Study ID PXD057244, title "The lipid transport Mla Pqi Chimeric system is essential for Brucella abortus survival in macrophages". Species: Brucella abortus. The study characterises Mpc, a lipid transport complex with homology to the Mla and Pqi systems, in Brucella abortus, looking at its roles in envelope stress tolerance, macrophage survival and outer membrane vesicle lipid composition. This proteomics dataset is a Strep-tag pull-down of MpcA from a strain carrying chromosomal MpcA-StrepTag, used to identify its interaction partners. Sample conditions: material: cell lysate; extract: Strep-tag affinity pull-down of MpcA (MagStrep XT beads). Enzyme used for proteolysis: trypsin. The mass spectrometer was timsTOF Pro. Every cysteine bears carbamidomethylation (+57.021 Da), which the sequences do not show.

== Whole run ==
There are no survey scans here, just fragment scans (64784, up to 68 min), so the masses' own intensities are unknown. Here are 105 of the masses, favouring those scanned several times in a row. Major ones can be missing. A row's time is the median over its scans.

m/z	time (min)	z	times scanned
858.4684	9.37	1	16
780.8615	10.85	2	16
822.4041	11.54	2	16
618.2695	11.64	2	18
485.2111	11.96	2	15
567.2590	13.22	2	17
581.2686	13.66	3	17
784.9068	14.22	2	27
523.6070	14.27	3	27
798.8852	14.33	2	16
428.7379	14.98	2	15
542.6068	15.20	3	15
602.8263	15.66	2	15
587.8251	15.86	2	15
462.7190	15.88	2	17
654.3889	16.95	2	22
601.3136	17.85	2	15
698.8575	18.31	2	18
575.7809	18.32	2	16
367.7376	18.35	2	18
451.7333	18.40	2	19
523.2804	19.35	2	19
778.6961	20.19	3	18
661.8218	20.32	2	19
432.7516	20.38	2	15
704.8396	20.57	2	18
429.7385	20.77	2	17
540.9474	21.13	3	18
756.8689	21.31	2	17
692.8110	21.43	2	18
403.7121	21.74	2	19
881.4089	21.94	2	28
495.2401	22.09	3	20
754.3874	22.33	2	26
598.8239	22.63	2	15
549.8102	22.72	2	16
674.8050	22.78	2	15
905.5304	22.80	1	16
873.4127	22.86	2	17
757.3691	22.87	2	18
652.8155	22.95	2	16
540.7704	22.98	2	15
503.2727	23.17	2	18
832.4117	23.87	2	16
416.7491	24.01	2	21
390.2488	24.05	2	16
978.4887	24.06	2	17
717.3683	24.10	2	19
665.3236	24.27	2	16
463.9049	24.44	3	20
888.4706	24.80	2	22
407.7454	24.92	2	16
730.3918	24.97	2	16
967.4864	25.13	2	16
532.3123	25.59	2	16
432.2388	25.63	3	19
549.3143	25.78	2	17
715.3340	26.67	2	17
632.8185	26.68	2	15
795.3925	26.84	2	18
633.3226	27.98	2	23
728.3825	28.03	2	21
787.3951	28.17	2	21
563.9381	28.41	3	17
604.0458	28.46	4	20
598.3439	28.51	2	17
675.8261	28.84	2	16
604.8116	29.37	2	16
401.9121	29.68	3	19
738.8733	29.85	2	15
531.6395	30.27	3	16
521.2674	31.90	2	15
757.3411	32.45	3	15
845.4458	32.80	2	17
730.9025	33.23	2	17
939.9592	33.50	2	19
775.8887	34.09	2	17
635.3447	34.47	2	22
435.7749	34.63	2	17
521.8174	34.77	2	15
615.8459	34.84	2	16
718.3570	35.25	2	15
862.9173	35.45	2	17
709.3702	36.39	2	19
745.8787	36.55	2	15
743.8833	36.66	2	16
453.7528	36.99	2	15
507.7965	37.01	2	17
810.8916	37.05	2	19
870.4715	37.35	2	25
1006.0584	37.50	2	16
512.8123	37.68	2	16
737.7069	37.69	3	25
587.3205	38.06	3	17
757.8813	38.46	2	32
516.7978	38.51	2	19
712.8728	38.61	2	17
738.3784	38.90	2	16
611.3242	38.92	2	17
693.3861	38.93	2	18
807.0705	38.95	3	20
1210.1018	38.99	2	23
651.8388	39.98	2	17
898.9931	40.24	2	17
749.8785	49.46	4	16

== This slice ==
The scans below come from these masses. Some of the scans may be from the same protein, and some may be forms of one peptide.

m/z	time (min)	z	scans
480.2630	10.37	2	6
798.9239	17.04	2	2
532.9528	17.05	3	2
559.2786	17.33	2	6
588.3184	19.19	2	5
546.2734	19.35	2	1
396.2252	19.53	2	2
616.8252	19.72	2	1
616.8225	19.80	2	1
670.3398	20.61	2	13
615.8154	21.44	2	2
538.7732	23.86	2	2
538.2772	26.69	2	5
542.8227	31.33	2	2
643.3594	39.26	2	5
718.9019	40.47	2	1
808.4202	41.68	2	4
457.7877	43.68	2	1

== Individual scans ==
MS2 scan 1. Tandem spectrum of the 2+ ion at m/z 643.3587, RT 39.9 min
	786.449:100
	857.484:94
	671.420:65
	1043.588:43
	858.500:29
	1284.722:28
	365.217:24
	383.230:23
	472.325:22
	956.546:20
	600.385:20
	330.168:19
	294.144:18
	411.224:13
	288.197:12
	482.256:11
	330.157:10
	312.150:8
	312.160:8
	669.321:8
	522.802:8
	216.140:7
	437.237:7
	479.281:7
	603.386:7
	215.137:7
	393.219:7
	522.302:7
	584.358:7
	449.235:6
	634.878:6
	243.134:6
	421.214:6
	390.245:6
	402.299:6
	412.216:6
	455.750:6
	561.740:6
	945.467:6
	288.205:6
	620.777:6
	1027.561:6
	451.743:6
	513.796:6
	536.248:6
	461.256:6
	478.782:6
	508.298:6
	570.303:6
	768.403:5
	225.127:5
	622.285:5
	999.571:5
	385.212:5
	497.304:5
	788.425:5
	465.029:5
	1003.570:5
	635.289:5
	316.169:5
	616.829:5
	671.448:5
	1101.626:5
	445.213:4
Top candidate: ELSVADAQALIR
Confidence: 99%
Source protein: Acetylglutamate kinase (argB, Q576T8)
Assignments: 215.137: a2, 225.127: b2-H2O, 243.134: b2, 288.205: y2, 312.160: b3-H2O, 330.168: b3, 385.212: y7-NH3(2+), 411.224: b4-H2O, 472.325: y4, 478.782: y9(2+), 482.256: b5-H2O, 522.302: y10(2+), 522.802: y10(2+)+i, 600.385: y5, 671.420: y6, 786.449: y7, 857.484: y8, 956.546: y9, 1043.588: y10

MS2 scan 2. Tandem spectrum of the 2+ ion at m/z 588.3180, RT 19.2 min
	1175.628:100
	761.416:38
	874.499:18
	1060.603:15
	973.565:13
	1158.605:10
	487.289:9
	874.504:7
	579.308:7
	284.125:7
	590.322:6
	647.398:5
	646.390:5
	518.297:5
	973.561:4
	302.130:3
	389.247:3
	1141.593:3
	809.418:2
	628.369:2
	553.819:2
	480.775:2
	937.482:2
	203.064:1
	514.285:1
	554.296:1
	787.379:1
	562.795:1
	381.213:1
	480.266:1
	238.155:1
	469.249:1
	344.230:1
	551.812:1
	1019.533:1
Top candidate: no reliable match

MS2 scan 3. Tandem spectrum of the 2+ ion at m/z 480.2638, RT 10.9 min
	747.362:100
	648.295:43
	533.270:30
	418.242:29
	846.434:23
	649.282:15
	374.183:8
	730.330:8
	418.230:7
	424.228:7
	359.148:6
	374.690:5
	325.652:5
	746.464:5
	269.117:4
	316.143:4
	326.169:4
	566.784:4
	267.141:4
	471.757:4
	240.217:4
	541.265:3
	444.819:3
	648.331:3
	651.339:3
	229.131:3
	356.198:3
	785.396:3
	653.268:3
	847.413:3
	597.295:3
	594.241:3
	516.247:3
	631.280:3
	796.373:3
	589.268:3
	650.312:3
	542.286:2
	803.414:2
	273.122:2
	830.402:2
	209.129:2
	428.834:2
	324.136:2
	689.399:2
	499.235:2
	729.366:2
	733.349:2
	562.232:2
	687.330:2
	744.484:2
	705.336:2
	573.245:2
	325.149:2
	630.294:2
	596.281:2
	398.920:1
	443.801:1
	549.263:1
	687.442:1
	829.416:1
Top candidate: not identified

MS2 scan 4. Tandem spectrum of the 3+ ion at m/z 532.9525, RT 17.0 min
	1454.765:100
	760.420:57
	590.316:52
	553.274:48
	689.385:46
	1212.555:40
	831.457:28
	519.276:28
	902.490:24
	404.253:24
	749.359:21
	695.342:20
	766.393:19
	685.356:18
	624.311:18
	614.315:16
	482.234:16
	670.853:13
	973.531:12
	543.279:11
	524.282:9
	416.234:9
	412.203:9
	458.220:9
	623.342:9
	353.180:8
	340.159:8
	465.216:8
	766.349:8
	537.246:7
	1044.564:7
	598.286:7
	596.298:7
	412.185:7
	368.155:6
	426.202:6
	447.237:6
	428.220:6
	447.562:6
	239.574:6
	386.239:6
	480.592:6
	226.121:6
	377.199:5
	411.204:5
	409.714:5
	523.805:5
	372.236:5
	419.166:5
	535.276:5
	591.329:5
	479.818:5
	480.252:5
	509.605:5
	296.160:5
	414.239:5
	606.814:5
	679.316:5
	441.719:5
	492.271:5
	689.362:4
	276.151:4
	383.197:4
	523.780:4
Top candidate: AAPQNAAAAAAVADKEK
Confidence: 99%
Source protein: Cytochrome c family protein (BruAb2_0829, Q577G2)
Assignments: 276.151: y2, 340.159: internal PQN, 386.239: y3-H2O, 404.253: y3, 416.234: y8(2+), 465.216: b5-NH3, 482.234: b5, 519.276: y4, 553.274: b6, 590.316: y5, 606.814: y13-NH3(2+), 624.311: b7, 670.853: y14-NH3(2+), 689.385: y6, 695.342: b8, 749.359: b9-NH3, 760.420: y7, 766.393: b9, 831.457: y8, 902.490: y9, 973.531: y10, 1044.564: y11, 1454.765: y15

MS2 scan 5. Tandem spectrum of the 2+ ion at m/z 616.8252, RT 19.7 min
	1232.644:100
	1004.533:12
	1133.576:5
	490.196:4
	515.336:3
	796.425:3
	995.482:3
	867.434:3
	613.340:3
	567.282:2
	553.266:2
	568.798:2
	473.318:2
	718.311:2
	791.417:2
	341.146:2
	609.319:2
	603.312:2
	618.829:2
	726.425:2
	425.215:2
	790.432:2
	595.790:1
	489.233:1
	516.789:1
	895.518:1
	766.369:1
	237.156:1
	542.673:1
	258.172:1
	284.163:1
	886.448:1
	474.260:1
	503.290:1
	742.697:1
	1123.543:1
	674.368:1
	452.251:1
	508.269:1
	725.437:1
Top candidate: VETCIDAIRR
Confidence: 99%
Source protein: Acetylglutamate kinase (argB, Q576T8)
Assignments: 452.251: y7(2+), 490.196: b4, 515.336: y4, 567.282: y9(2+), 613.340: y5-NH3, 718.311: b6, 725.437: y6-H2O, 726.425: y6-NH3, 886.448: y7-NH3, 1004.533: y8, 1133.576: y9, 1232.644: parent

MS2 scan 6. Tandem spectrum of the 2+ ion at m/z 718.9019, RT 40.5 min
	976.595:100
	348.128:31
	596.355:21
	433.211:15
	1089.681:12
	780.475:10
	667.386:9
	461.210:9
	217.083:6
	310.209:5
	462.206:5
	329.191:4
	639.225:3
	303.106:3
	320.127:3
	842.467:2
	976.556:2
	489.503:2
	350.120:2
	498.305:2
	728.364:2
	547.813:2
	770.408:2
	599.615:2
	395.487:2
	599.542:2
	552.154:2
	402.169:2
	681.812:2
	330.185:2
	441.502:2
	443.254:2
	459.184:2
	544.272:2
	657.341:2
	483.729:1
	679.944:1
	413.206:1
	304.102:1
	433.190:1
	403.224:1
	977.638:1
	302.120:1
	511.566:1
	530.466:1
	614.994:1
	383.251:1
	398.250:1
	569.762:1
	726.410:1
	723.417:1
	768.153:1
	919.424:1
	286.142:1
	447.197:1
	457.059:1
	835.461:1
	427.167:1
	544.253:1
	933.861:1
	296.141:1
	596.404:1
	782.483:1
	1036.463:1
Top candidate: SEMIPVIAPVAPGR
Confidence: 99%
Source protein: Acetylglutamate kinase (argB, Q576T8)
Assignments: 217.083: b2, 320.127: a3, 329.191: y3, 348.128: b3, 433.211: a4, 461.210: b4, 596.355: y6, 657.341: b6, 667.386: y7, 770.408: b7, 780.475: y8, 976.595: y10, 1089.681: y11

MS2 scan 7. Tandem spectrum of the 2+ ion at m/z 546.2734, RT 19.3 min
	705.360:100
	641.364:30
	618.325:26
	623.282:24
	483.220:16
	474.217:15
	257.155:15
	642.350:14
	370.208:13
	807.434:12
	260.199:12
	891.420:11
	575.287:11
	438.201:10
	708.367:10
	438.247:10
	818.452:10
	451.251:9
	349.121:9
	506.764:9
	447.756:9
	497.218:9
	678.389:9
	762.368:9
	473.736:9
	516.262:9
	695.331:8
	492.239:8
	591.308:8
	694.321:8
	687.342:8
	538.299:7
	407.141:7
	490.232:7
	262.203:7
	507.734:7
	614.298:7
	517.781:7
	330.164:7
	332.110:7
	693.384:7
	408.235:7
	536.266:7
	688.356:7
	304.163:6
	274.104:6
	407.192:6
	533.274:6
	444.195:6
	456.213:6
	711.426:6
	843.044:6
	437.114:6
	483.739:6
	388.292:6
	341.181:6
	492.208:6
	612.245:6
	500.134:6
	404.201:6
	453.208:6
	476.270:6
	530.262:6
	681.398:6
Top candidate: DGTISGGM[Oxidation]IPK
Confidence: 90%
Source protein: Acetylglutamate kinase (argB, Q576T8)
Assignments: 274.104: b3, 451.251: y9-H2O(2+), 456.213: b5-H2O, 474.217: b5, 618.325: y6, 641.364: y7-CH4SO, 687.342: y7-H2O, 705.360: y7, 818.452: y8

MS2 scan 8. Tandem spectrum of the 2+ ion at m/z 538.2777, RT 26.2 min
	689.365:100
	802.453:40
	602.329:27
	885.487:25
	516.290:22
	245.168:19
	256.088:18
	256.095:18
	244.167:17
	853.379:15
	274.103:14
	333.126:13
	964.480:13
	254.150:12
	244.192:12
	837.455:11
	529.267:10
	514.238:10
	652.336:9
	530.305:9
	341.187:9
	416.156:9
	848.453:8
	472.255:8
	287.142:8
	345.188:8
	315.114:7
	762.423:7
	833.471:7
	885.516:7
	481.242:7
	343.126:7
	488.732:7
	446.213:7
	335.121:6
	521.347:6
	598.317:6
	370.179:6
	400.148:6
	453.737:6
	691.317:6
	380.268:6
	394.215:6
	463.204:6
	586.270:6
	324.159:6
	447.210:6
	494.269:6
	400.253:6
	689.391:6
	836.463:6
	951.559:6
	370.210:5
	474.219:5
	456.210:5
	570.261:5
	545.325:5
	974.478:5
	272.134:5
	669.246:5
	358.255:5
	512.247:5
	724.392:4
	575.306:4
Relative to scan 7, this peptide measures about 15.99 Da lighter. Recurring here: that scan's b3 and b5. Shifted by that mass: scan 7's y6 to 602.329, y7 to 689.365, y8 to 802.453.
Top candidate: DGTISGGMIPK
Confidence: 90%
Source protein: Acetylglutamate kinase (argB, Q576T8)
Assignments: 244.167: y2, 256.095: b3-H2O, 274.103: b3, 345.188: y7(2+), 456.210: b5-H2O, 472.255: y10-NH3(2+), 474.219: b5, 529.267: parent-H2O(2+), 570.261: b7-H2O, 602.329: y6, 689.365: y7, 802.453: y8, 885.487: y9-H2O

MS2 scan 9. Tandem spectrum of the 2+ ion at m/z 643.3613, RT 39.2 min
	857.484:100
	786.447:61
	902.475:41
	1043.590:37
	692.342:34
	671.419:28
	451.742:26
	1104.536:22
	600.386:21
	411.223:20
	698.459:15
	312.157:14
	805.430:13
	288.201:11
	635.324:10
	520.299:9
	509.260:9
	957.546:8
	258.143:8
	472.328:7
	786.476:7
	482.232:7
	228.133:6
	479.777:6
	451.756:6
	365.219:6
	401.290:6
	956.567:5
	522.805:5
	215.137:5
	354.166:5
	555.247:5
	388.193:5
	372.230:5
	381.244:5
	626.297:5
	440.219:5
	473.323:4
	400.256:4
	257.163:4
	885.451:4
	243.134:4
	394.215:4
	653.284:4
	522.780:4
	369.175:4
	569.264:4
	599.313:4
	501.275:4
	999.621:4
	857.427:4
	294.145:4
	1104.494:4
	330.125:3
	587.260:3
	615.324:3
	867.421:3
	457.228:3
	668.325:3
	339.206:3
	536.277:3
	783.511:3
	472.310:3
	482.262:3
Same precursor as scan 1. Shared peaks include that scan's y2, y4, y5, y6, y7, y8, y9 and y10.
Top candidate: ELSVADAQALIR
Confidence: 99%
Source protein: Acetylglutamate kinase (argB, Q576T8)
Assignments: 215.137: a2, 243.134: b2, 288.201: y2, 312.157: b3-H2O, 401.290: y3, 411.223: b4-H2O, 472.328: y4, 482.262: b5-H2O, 600.386: y5, 668.325: b7-H2O, 671.419: y6, 786.447: y7, 857.484: y8, 867.421: b9-H2O, 956.567: y9, 1043.590: y10

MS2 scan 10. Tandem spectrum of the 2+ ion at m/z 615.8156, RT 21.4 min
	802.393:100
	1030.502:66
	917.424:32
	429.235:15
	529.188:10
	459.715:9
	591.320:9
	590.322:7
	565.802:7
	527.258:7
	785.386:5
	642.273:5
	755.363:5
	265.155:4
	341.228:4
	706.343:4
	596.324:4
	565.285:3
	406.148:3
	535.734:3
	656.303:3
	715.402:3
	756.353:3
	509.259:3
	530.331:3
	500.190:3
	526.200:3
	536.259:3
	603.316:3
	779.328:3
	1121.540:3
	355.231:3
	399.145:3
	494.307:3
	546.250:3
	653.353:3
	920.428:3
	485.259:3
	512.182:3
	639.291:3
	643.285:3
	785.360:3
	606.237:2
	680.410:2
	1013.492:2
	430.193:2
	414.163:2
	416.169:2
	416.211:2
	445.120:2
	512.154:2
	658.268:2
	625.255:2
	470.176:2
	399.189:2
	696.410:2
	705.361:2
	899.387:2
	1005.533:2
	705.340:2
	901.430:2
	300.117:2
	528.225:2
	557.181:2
Top candidate: TVIDPDSNIEK
Confidence: 99%
Source protein: Acetylglutamate kinase (argB, Q576T8)
Assignments: 300.117: internal PDS, 414.163: internal PDSN, 429.235: b4, 430.193: internal DSNI, 565.285: y10(2+), 590.322: y5, 705.340: y6, 785.360: y7-NH3, 802.393: y7, 917.424: y8, 1013.492: y9-NH3, 1030.502: y9

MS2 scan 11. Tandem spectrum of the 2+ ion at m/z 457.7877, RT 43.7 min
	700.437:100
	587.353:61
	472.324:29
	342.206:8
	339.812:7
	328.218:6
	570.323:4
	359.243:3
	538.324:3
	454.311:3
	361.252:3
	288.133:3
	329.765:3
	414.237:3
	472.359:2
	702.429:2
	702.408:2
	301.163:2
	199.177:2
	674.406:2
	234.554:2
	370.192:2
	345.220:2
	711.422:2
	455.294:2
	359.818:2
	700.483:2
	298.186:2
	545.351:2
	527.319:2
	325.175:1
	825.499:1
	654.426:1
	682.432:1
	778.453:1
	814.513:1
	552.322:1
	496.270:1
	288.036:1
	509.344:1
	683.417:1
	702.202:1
Top candidate: TLLDLLAR
Confidence: 99%
Source protein: Acetylglutamate kinase (argB, Q576T8)
Assignments: 328.218: b3, 342.206: y6-NH3(2+), 359.243: y3, 455.294: y4-NH3, 472.324: y4, 538.324: b5-H2O, 570.323: y5-NH3, 587.353: y5, 682.432: y6-H2O, 683.417: y6-NH3, 700.437: y6

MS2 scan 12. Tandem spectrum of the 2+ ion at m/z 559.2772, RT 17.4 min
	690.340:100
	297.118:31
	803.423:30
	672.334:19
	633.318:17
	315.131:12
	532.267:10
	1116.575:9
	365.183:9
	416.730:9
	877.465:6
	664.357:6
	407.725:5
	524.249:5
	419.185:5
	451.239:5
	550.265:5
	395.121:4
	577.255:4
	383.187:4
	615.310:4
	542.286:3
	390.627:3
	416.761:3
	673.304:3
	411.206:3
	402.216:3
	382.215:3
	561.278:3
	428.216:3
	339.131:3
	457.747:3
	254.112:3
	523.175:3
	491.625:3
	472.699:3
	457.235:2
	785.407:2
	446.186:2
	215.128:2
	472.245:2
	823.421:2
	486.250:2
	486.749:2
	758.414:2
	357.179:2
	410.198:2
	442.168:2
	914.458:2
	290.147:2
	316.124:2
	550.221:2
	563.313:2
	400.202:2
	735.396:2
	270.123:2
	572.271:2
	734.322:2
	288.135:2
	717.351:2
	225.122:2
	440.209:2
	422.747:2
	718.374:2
Top candidate: EGQIGTIEDR
Confidence: 99%
Source protein: Cytochrome c family protein (BruAb2_0829, Q577G2)
Assignments: 290.147: y2, 297.118: b3-H2O, 315.131: b3, 402.216: y7(2+), 410.198: b4-H2O, 419.185: y3, 428.216: b4, 457.235: y8-H2O(2+), 486.250: y9-NH3(2+), 486.749: y9-NH3(2+)+i, 532.267: y4, 550.265: parent-H2O(2+), 615.310: y5-H2O, 633.318: y5, 672.334: y6-H2O, 673.304: y6-NH3, 690.340: y6, 785.407: y7-H2O, 803.423: y7, 914.458: y8-NH3

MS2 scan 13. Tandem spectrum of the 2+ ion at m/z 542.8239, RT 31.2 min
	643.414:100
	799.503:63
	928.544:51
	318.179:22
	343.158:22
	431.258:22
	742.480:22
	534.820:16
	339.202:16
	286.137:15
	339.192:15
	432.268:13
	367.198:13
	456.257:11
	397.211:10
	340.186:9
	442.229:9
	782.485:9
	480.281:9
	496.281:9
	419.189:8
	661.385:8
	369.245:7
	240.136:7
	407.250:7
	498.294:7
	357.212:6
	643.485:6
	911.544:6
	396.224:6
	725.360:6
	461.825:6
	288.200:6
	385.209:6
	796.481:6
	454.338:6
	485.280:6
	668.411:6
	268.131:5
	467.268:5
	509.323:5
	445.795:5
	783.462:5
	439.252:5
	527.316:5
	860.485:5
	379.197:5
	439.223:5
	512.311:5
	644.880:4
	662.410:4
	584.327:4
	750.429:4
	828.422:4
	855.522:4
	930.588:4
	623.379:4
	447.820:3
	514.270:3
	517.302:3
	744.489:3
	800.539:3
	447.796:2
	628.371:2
Top candidate: GVEGVVILNGK
Confidence: 99%
Source protein: Acetylglutamate kinase (argB, Q576T8)
Assignments: 268.131: b3-H2O, 286.137: b3, 318.179: y3, 343.158: b4, 385.209: internal VEGV, 431.258: y4, 442.229: b5, 456.257: y9-NH3(2+), 527.316: y5-NH3, 643.414: y6, 742.480: y7, 782.485: y8-NH3, 799.503: y8, 928.544: y9

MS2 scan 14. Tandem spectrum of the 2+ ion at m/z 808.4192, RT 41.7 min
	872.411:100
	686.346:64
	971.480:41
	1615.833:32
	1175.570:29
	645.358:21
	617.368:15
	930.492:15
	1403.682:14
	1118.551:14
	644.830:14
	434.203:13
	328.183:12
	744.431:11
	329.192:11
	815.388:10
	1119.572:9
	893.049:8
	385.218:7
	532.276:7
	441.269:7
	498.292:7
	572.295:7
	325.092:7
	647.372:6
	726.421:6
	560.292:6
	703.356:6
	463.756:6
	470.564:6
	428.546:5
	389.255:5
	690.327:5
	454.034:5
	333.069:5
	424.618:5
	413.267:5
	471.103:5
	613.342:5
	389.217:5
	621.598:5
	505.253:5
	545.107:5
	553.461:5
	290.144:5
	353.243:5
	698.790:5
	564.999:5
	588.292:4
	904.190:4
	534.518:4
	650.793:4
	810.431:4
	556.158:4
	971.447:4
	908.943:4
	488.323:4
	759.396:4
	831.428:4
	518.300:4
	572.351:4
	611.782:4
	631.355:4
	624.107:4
Top candidate: VLDLGFVGEPAEVDR
Confidence: 99%
Source protein: Acetylglutamate kinase (argB, Q576T8)
Assignments: 290.144: y2, 328.183: b3, 389.217: y3, 441.269: b4, 498.292: b5, 588.292: y11(2+), 617.368: a6, 644.830: y12(2+), 645.358: b6, 686.346: y6, 726.421: b7-H2O, 744.431: b7, 815.388: y7, 872.411: y8, 930.492: b9, 971.480: y9, 1118.551: y10, 1175.570: y11, 1403.682: y13, 1615.833: parent

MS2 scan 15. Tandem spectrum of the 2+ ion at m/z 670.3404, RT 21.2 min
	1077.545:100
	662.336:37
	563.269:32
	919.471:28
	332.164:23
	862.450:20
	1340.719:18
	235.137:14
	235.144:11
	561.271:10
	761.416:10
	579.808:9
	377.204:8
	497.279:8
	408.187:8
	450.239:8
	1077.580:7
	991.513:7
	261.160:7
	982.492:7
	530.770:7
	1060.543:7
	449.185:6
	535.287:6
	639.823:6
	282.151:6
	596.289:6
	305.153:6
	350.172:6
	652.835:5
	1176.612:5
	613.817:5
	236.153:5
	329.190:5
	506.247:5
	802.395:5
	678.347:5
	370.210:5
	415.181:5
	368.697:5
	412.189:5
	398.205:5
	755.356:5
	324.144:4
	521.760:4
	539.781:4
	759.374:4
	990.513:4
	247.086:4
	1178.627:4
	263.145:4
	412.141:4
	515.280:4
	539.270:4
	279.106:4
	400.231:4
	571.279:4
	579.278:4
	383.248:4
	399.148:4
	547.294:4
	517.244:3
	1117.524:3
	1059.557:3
Top candidate: YVSAGTVVGEETK
Confidence: 99%
Source protein: Cytochrome c family protein (BruAb2_0829, Q577G2)
Assignments: 235.144: a2, 332.164: b3-H2O, 350.172: b3, 377.204: y3, 415.181: internal VGEE, 506.247: y4, 561.271: b6-H2O, 563.269: y5, 579.278: b6, 579.808: y12-H2O(2+), 662.336: y6, 678.347: b7, 862.450: y8, 919.471: y9, 990.513: y10, 1077.545: y11, 1176.612: y12

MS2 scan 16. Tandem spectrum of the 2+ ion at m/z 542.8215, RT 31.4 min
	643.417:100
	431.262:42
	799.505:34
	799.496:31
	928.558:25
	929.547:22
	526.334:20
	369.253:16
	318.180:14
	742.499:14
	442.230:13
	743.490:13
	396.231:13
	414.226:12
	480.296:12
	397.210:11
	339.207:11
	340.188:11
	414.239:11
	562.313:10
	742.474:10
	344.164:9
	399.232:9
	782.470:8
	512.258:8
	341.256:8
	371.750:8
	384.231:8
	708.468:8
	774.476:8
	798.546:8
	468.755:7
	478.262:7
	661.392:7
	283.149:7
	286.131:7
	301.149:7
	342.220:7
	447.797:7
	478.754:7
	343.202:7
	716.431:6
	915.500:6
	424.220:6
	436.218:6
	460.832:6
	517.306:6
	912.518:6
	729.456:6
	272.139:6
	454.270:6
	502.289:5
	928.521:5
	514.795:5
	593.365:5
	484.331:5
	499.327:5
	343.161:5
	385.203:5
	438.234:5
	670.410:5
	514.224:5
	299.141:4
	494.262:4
Same precursor as scan 13 and at about the same time. Shared peaks include scan 13's b4, b5, y3, y4, y6, y7, y8 and y9.
Top candidate: GVEGVVILNGK
Confidence: 99%
Source protein: Acetylglutamate kinase (argB, Q576T8)
Assignments: 301.149: y3-NH3, 318.180: y3, 343.161: b4, 369.253: internal GVVI, 371.750: y7(2+), 414.239: y4-NH3, 424.220: b5-H2O, 431.262: y4, 442.230: b5, 643.417: y6, 742.474: y7, 782.470: y8-NH3, 799.505: y8, 928.558: y9

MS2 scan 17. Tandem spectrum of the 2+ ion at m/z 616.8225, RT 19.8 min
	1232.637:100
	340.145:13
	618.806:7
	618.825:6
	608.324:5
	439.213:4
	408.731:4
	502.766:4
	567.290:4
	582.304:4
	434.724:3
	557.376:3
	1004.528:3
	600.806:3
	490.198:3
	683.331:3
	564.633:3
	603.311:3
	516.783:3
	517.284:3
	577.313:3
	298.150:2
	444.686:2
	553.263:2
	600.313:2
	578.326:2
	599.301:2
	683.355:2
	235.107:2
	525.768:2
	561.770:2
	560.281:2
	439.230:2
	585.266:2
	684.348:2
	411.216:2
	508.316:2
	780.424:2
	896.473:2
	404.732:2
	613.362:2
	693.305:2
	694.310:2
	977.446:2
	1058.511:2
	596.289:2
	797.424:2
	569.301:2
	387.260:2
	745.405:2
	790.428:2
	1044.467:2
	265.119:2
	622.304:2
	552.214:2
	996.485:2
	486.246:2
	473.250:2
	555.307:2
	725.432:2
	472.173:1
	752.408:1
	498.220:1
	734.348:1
The same precursor as scan 5 and at about the same time. The peaks in common include scan 5's b4, y8 and y9(2+).
Top candidate: VETCIDAIRR
Confidence: 90%
Source protein: Acetylglutamate kinase (argB, Q576T8)
Assignments: 490.198: b4, 502.766: y8(2+), 567.290: y9(2+), 585.266: b5-H2O, 725.432: y6-H2O, 1004.528: y8, 1058.511: b9, 1232.637: parent

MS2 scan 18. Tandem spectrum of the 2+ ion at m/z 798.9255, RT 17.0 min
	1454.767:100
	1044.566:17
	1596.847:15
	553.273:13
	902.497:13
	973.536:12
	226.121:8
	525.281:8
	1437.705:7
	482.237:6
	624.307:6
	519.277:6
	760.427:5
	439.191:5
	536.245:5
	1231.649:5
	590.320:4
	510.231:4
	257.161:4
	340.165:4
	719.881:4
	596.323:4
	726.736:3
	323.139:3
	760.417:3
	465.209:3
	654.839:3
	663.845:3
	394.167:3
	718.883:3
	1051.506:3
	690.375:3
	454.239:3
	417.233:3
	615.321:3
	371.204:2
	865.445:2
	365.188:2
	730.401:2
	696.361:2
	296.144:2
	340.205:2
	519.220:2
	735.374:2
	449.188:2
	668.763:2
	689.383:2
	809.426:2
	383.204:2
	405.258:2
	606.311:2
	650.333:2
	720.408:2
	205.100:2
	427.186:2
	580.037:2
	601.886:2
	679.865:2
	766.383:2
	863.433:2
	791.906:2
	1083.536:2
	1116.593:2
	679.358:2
The same neutral mass as scan 4, at another charge and at about the same time. The peaks in common include that scan's y4, y5, y6, y7, y9, y10, y11 and y15.
Top candidate: AAPQNAAAAAAVADKEK
Confidence: 99%
Source protein: Cytochrome c family protein (BruAb2_0829, Q577G2)
Assignments: 226.121: internal PQ, 454.239: a5, 465.209: b5-NH3, 482.237: b5, 519.277: y4, 525.281: a6, 536.245: b6-NH3, 553.273: b6, 590.320: y5, 615.321: y13(2+), 624.307: b7, 679.358: y14(2+), 679.865: y14(2+)+i, 689.383: y6, 718.883: y15-H2O(2+), 760.417: y7, 766.383: b9, 902.497: y9, 973.536: y10, 1044.566: y11, 1454.767: y15

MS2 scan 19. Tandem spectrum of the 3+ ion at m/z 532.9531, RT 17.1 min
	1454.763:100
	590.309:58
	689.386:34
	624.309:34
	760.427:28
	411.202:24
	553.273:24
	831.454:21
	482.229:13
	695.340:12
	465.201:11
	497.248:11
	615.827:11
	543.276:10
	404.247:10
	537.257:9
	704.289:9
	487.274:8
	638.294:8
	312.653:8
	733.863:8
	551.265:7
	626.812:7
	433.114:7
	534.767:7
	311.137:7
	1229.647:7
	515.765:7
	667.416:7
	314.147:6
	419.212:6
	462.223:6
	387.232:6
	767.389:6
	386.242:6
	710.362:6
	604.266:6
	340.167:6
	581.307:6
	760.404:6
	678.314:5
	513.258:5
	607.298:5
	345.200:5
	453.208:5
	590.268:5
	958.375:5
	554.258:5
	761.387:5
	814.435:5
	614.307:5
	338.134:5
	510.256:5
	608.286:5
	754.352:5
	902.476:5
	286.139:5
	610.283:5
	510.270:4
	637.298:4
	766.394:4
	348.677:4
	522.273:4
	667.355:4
Same neutral mass as scan 18, in a different charge state and at about the same time. Recurring here: scan 18's b6, b7, b9, y5, y6, y7, y9 and y15.
Top candidate: AAPQNAAAAAAVADKEK
Confidence: 99%
Source protein: Cytochrome c family protein (BruAb2_0829, Q577G2)
Assignments: 286.139: internal VAD, 314.147: internal QNA, 345.200: y6(2+), 386.242: y3-H2O, 404.247: y3, 465.201: b5-NH3, 482.229: b5, 487.274: y10(2+), 553.273: b6, 590.309: y5, 624.309: b7, 667.355: a8, 678.314: b8-NH3, 689.386: y6, 695.340: b8, 760.427: y7, 766.394: b9, 814.435: y8-NH3, 831.454: y8, 902.476: y9, 1229.647: y13, 1454.763: y15

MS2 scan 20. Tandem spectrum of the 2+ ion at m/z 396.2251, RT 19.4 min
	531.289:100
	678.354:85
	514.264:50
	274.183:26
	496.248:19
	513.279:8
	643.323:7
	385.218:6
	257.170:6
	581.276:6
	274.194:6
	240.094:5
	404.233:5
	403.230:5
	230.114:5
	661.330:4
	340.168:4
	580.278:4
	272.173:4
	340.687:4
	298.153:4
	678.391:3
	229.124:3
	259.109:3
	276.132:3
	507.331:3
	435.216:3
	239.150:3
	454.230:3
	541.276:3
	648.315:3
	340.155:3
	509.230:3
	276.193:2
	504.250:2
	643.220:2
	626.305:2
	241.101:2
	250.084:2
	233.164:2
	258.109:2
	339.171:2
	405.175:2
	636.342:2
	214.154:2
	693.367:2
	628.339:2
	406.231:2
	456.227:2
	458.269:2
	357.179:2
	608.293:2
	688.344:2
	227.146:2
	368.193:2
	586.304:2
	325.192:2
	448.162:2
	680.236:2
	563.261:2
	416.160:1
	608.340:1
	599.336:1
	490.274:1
Top candidate: unassigned

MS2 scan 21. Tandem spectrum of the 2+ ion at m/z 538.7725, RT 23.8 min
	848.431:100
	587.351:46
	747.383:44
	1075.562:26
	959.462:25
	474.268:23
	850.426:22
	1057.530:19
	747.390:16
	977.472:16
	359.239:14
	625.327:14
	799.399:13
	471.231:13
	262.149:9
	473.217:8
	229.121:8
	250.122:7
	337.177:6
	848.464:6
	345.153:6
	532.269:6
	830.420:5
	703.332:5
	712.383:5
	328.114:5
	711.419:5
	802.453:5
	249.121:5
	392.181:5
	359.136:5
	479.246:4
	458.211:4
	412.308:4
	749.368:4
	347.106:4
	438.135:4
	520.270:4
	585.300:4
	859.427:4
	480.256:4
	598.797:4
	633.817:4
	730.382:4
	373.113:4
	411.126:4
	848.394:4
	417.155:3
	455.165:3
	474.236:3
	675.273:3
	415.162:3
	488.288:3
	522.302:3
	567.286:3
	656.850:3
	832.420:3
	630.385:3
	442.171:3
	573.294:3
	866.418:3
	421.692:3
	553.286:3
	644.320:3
Compared with scan 5, this peptide measures about 156.11 Da lighter. Moved by the same mass: scan 5's y4 to 359.239 (y3 here), y8 to 848.431 (y7 here), y9 to 977.472 (y8 here).
Top candidate: VETCIDAIR
Confidence: 99%
Source protein: Acetylglutamate kinase (argB, Q576T8)
Assignments: 229.121: b2, 359.239: y3, 474.268: y4, 587.351: y5, 747.383: y6, 830.420: y7-H2O, 848.431: y7, 959.462: y8-H2O, 977.472: y8

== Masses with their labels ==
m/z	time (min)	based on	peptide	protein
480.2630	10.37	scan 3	unknown	-
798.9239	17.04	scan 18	AAPQNAAAAAAVADKEK	Cytochrome c family protein (Q577G2)
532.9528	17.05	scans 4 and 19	AAPQNAAAAAAVADKEK	Cytochrome c family protein (Q577G2)
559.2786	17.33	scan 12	EGQIGTIEDR	Cytochrome c family protein (Q577G2)
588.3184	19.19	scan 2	unknown	-
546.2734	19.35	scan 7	DGTISGGM[Oxidation]IPK	argB
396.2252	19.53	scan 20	unknown	-
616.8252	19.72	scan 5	VETCIDAIRR	argB
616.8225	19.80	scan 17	VETCIDAIRR	argB
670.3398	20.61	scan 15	YVSAGTVVGEETK	Cytochrome c family protein (Q577G2)
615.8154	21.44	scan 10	TVIDPDSNIEK	argB
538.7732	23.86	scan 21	VETCIDAIR	argB
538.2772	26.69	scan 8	DGTISGGMIPK	argB
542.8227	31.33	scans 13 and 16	GVEGVVILNGK	argB
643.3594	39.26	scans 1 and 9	ELSVADAQALIR	argB
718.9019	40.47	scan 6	SEMIPVIAPVAPGR	argB
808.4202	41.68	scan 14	VLDLGFVGEPAEVDR	argB
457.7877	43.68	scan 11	TLLDLLAR	argB

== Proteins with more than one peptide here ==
- Scans 1, 5, 6, 7, 8, 9, 10, 11, 13, 14, 16, 17 and 21: 9 peptides of Acetylglutamate kinase (argB, Q576T8). These scans cover residues 141-188 and 232-275 of its 296 residues.
- Scans 4, 12, 15, 18 and 19: 3 peptides of Cytochrome c family protein (BruAb2_0829, Q577G2). These scans cover residues 48-64, 159-168 and 198-210 of its 372 residues.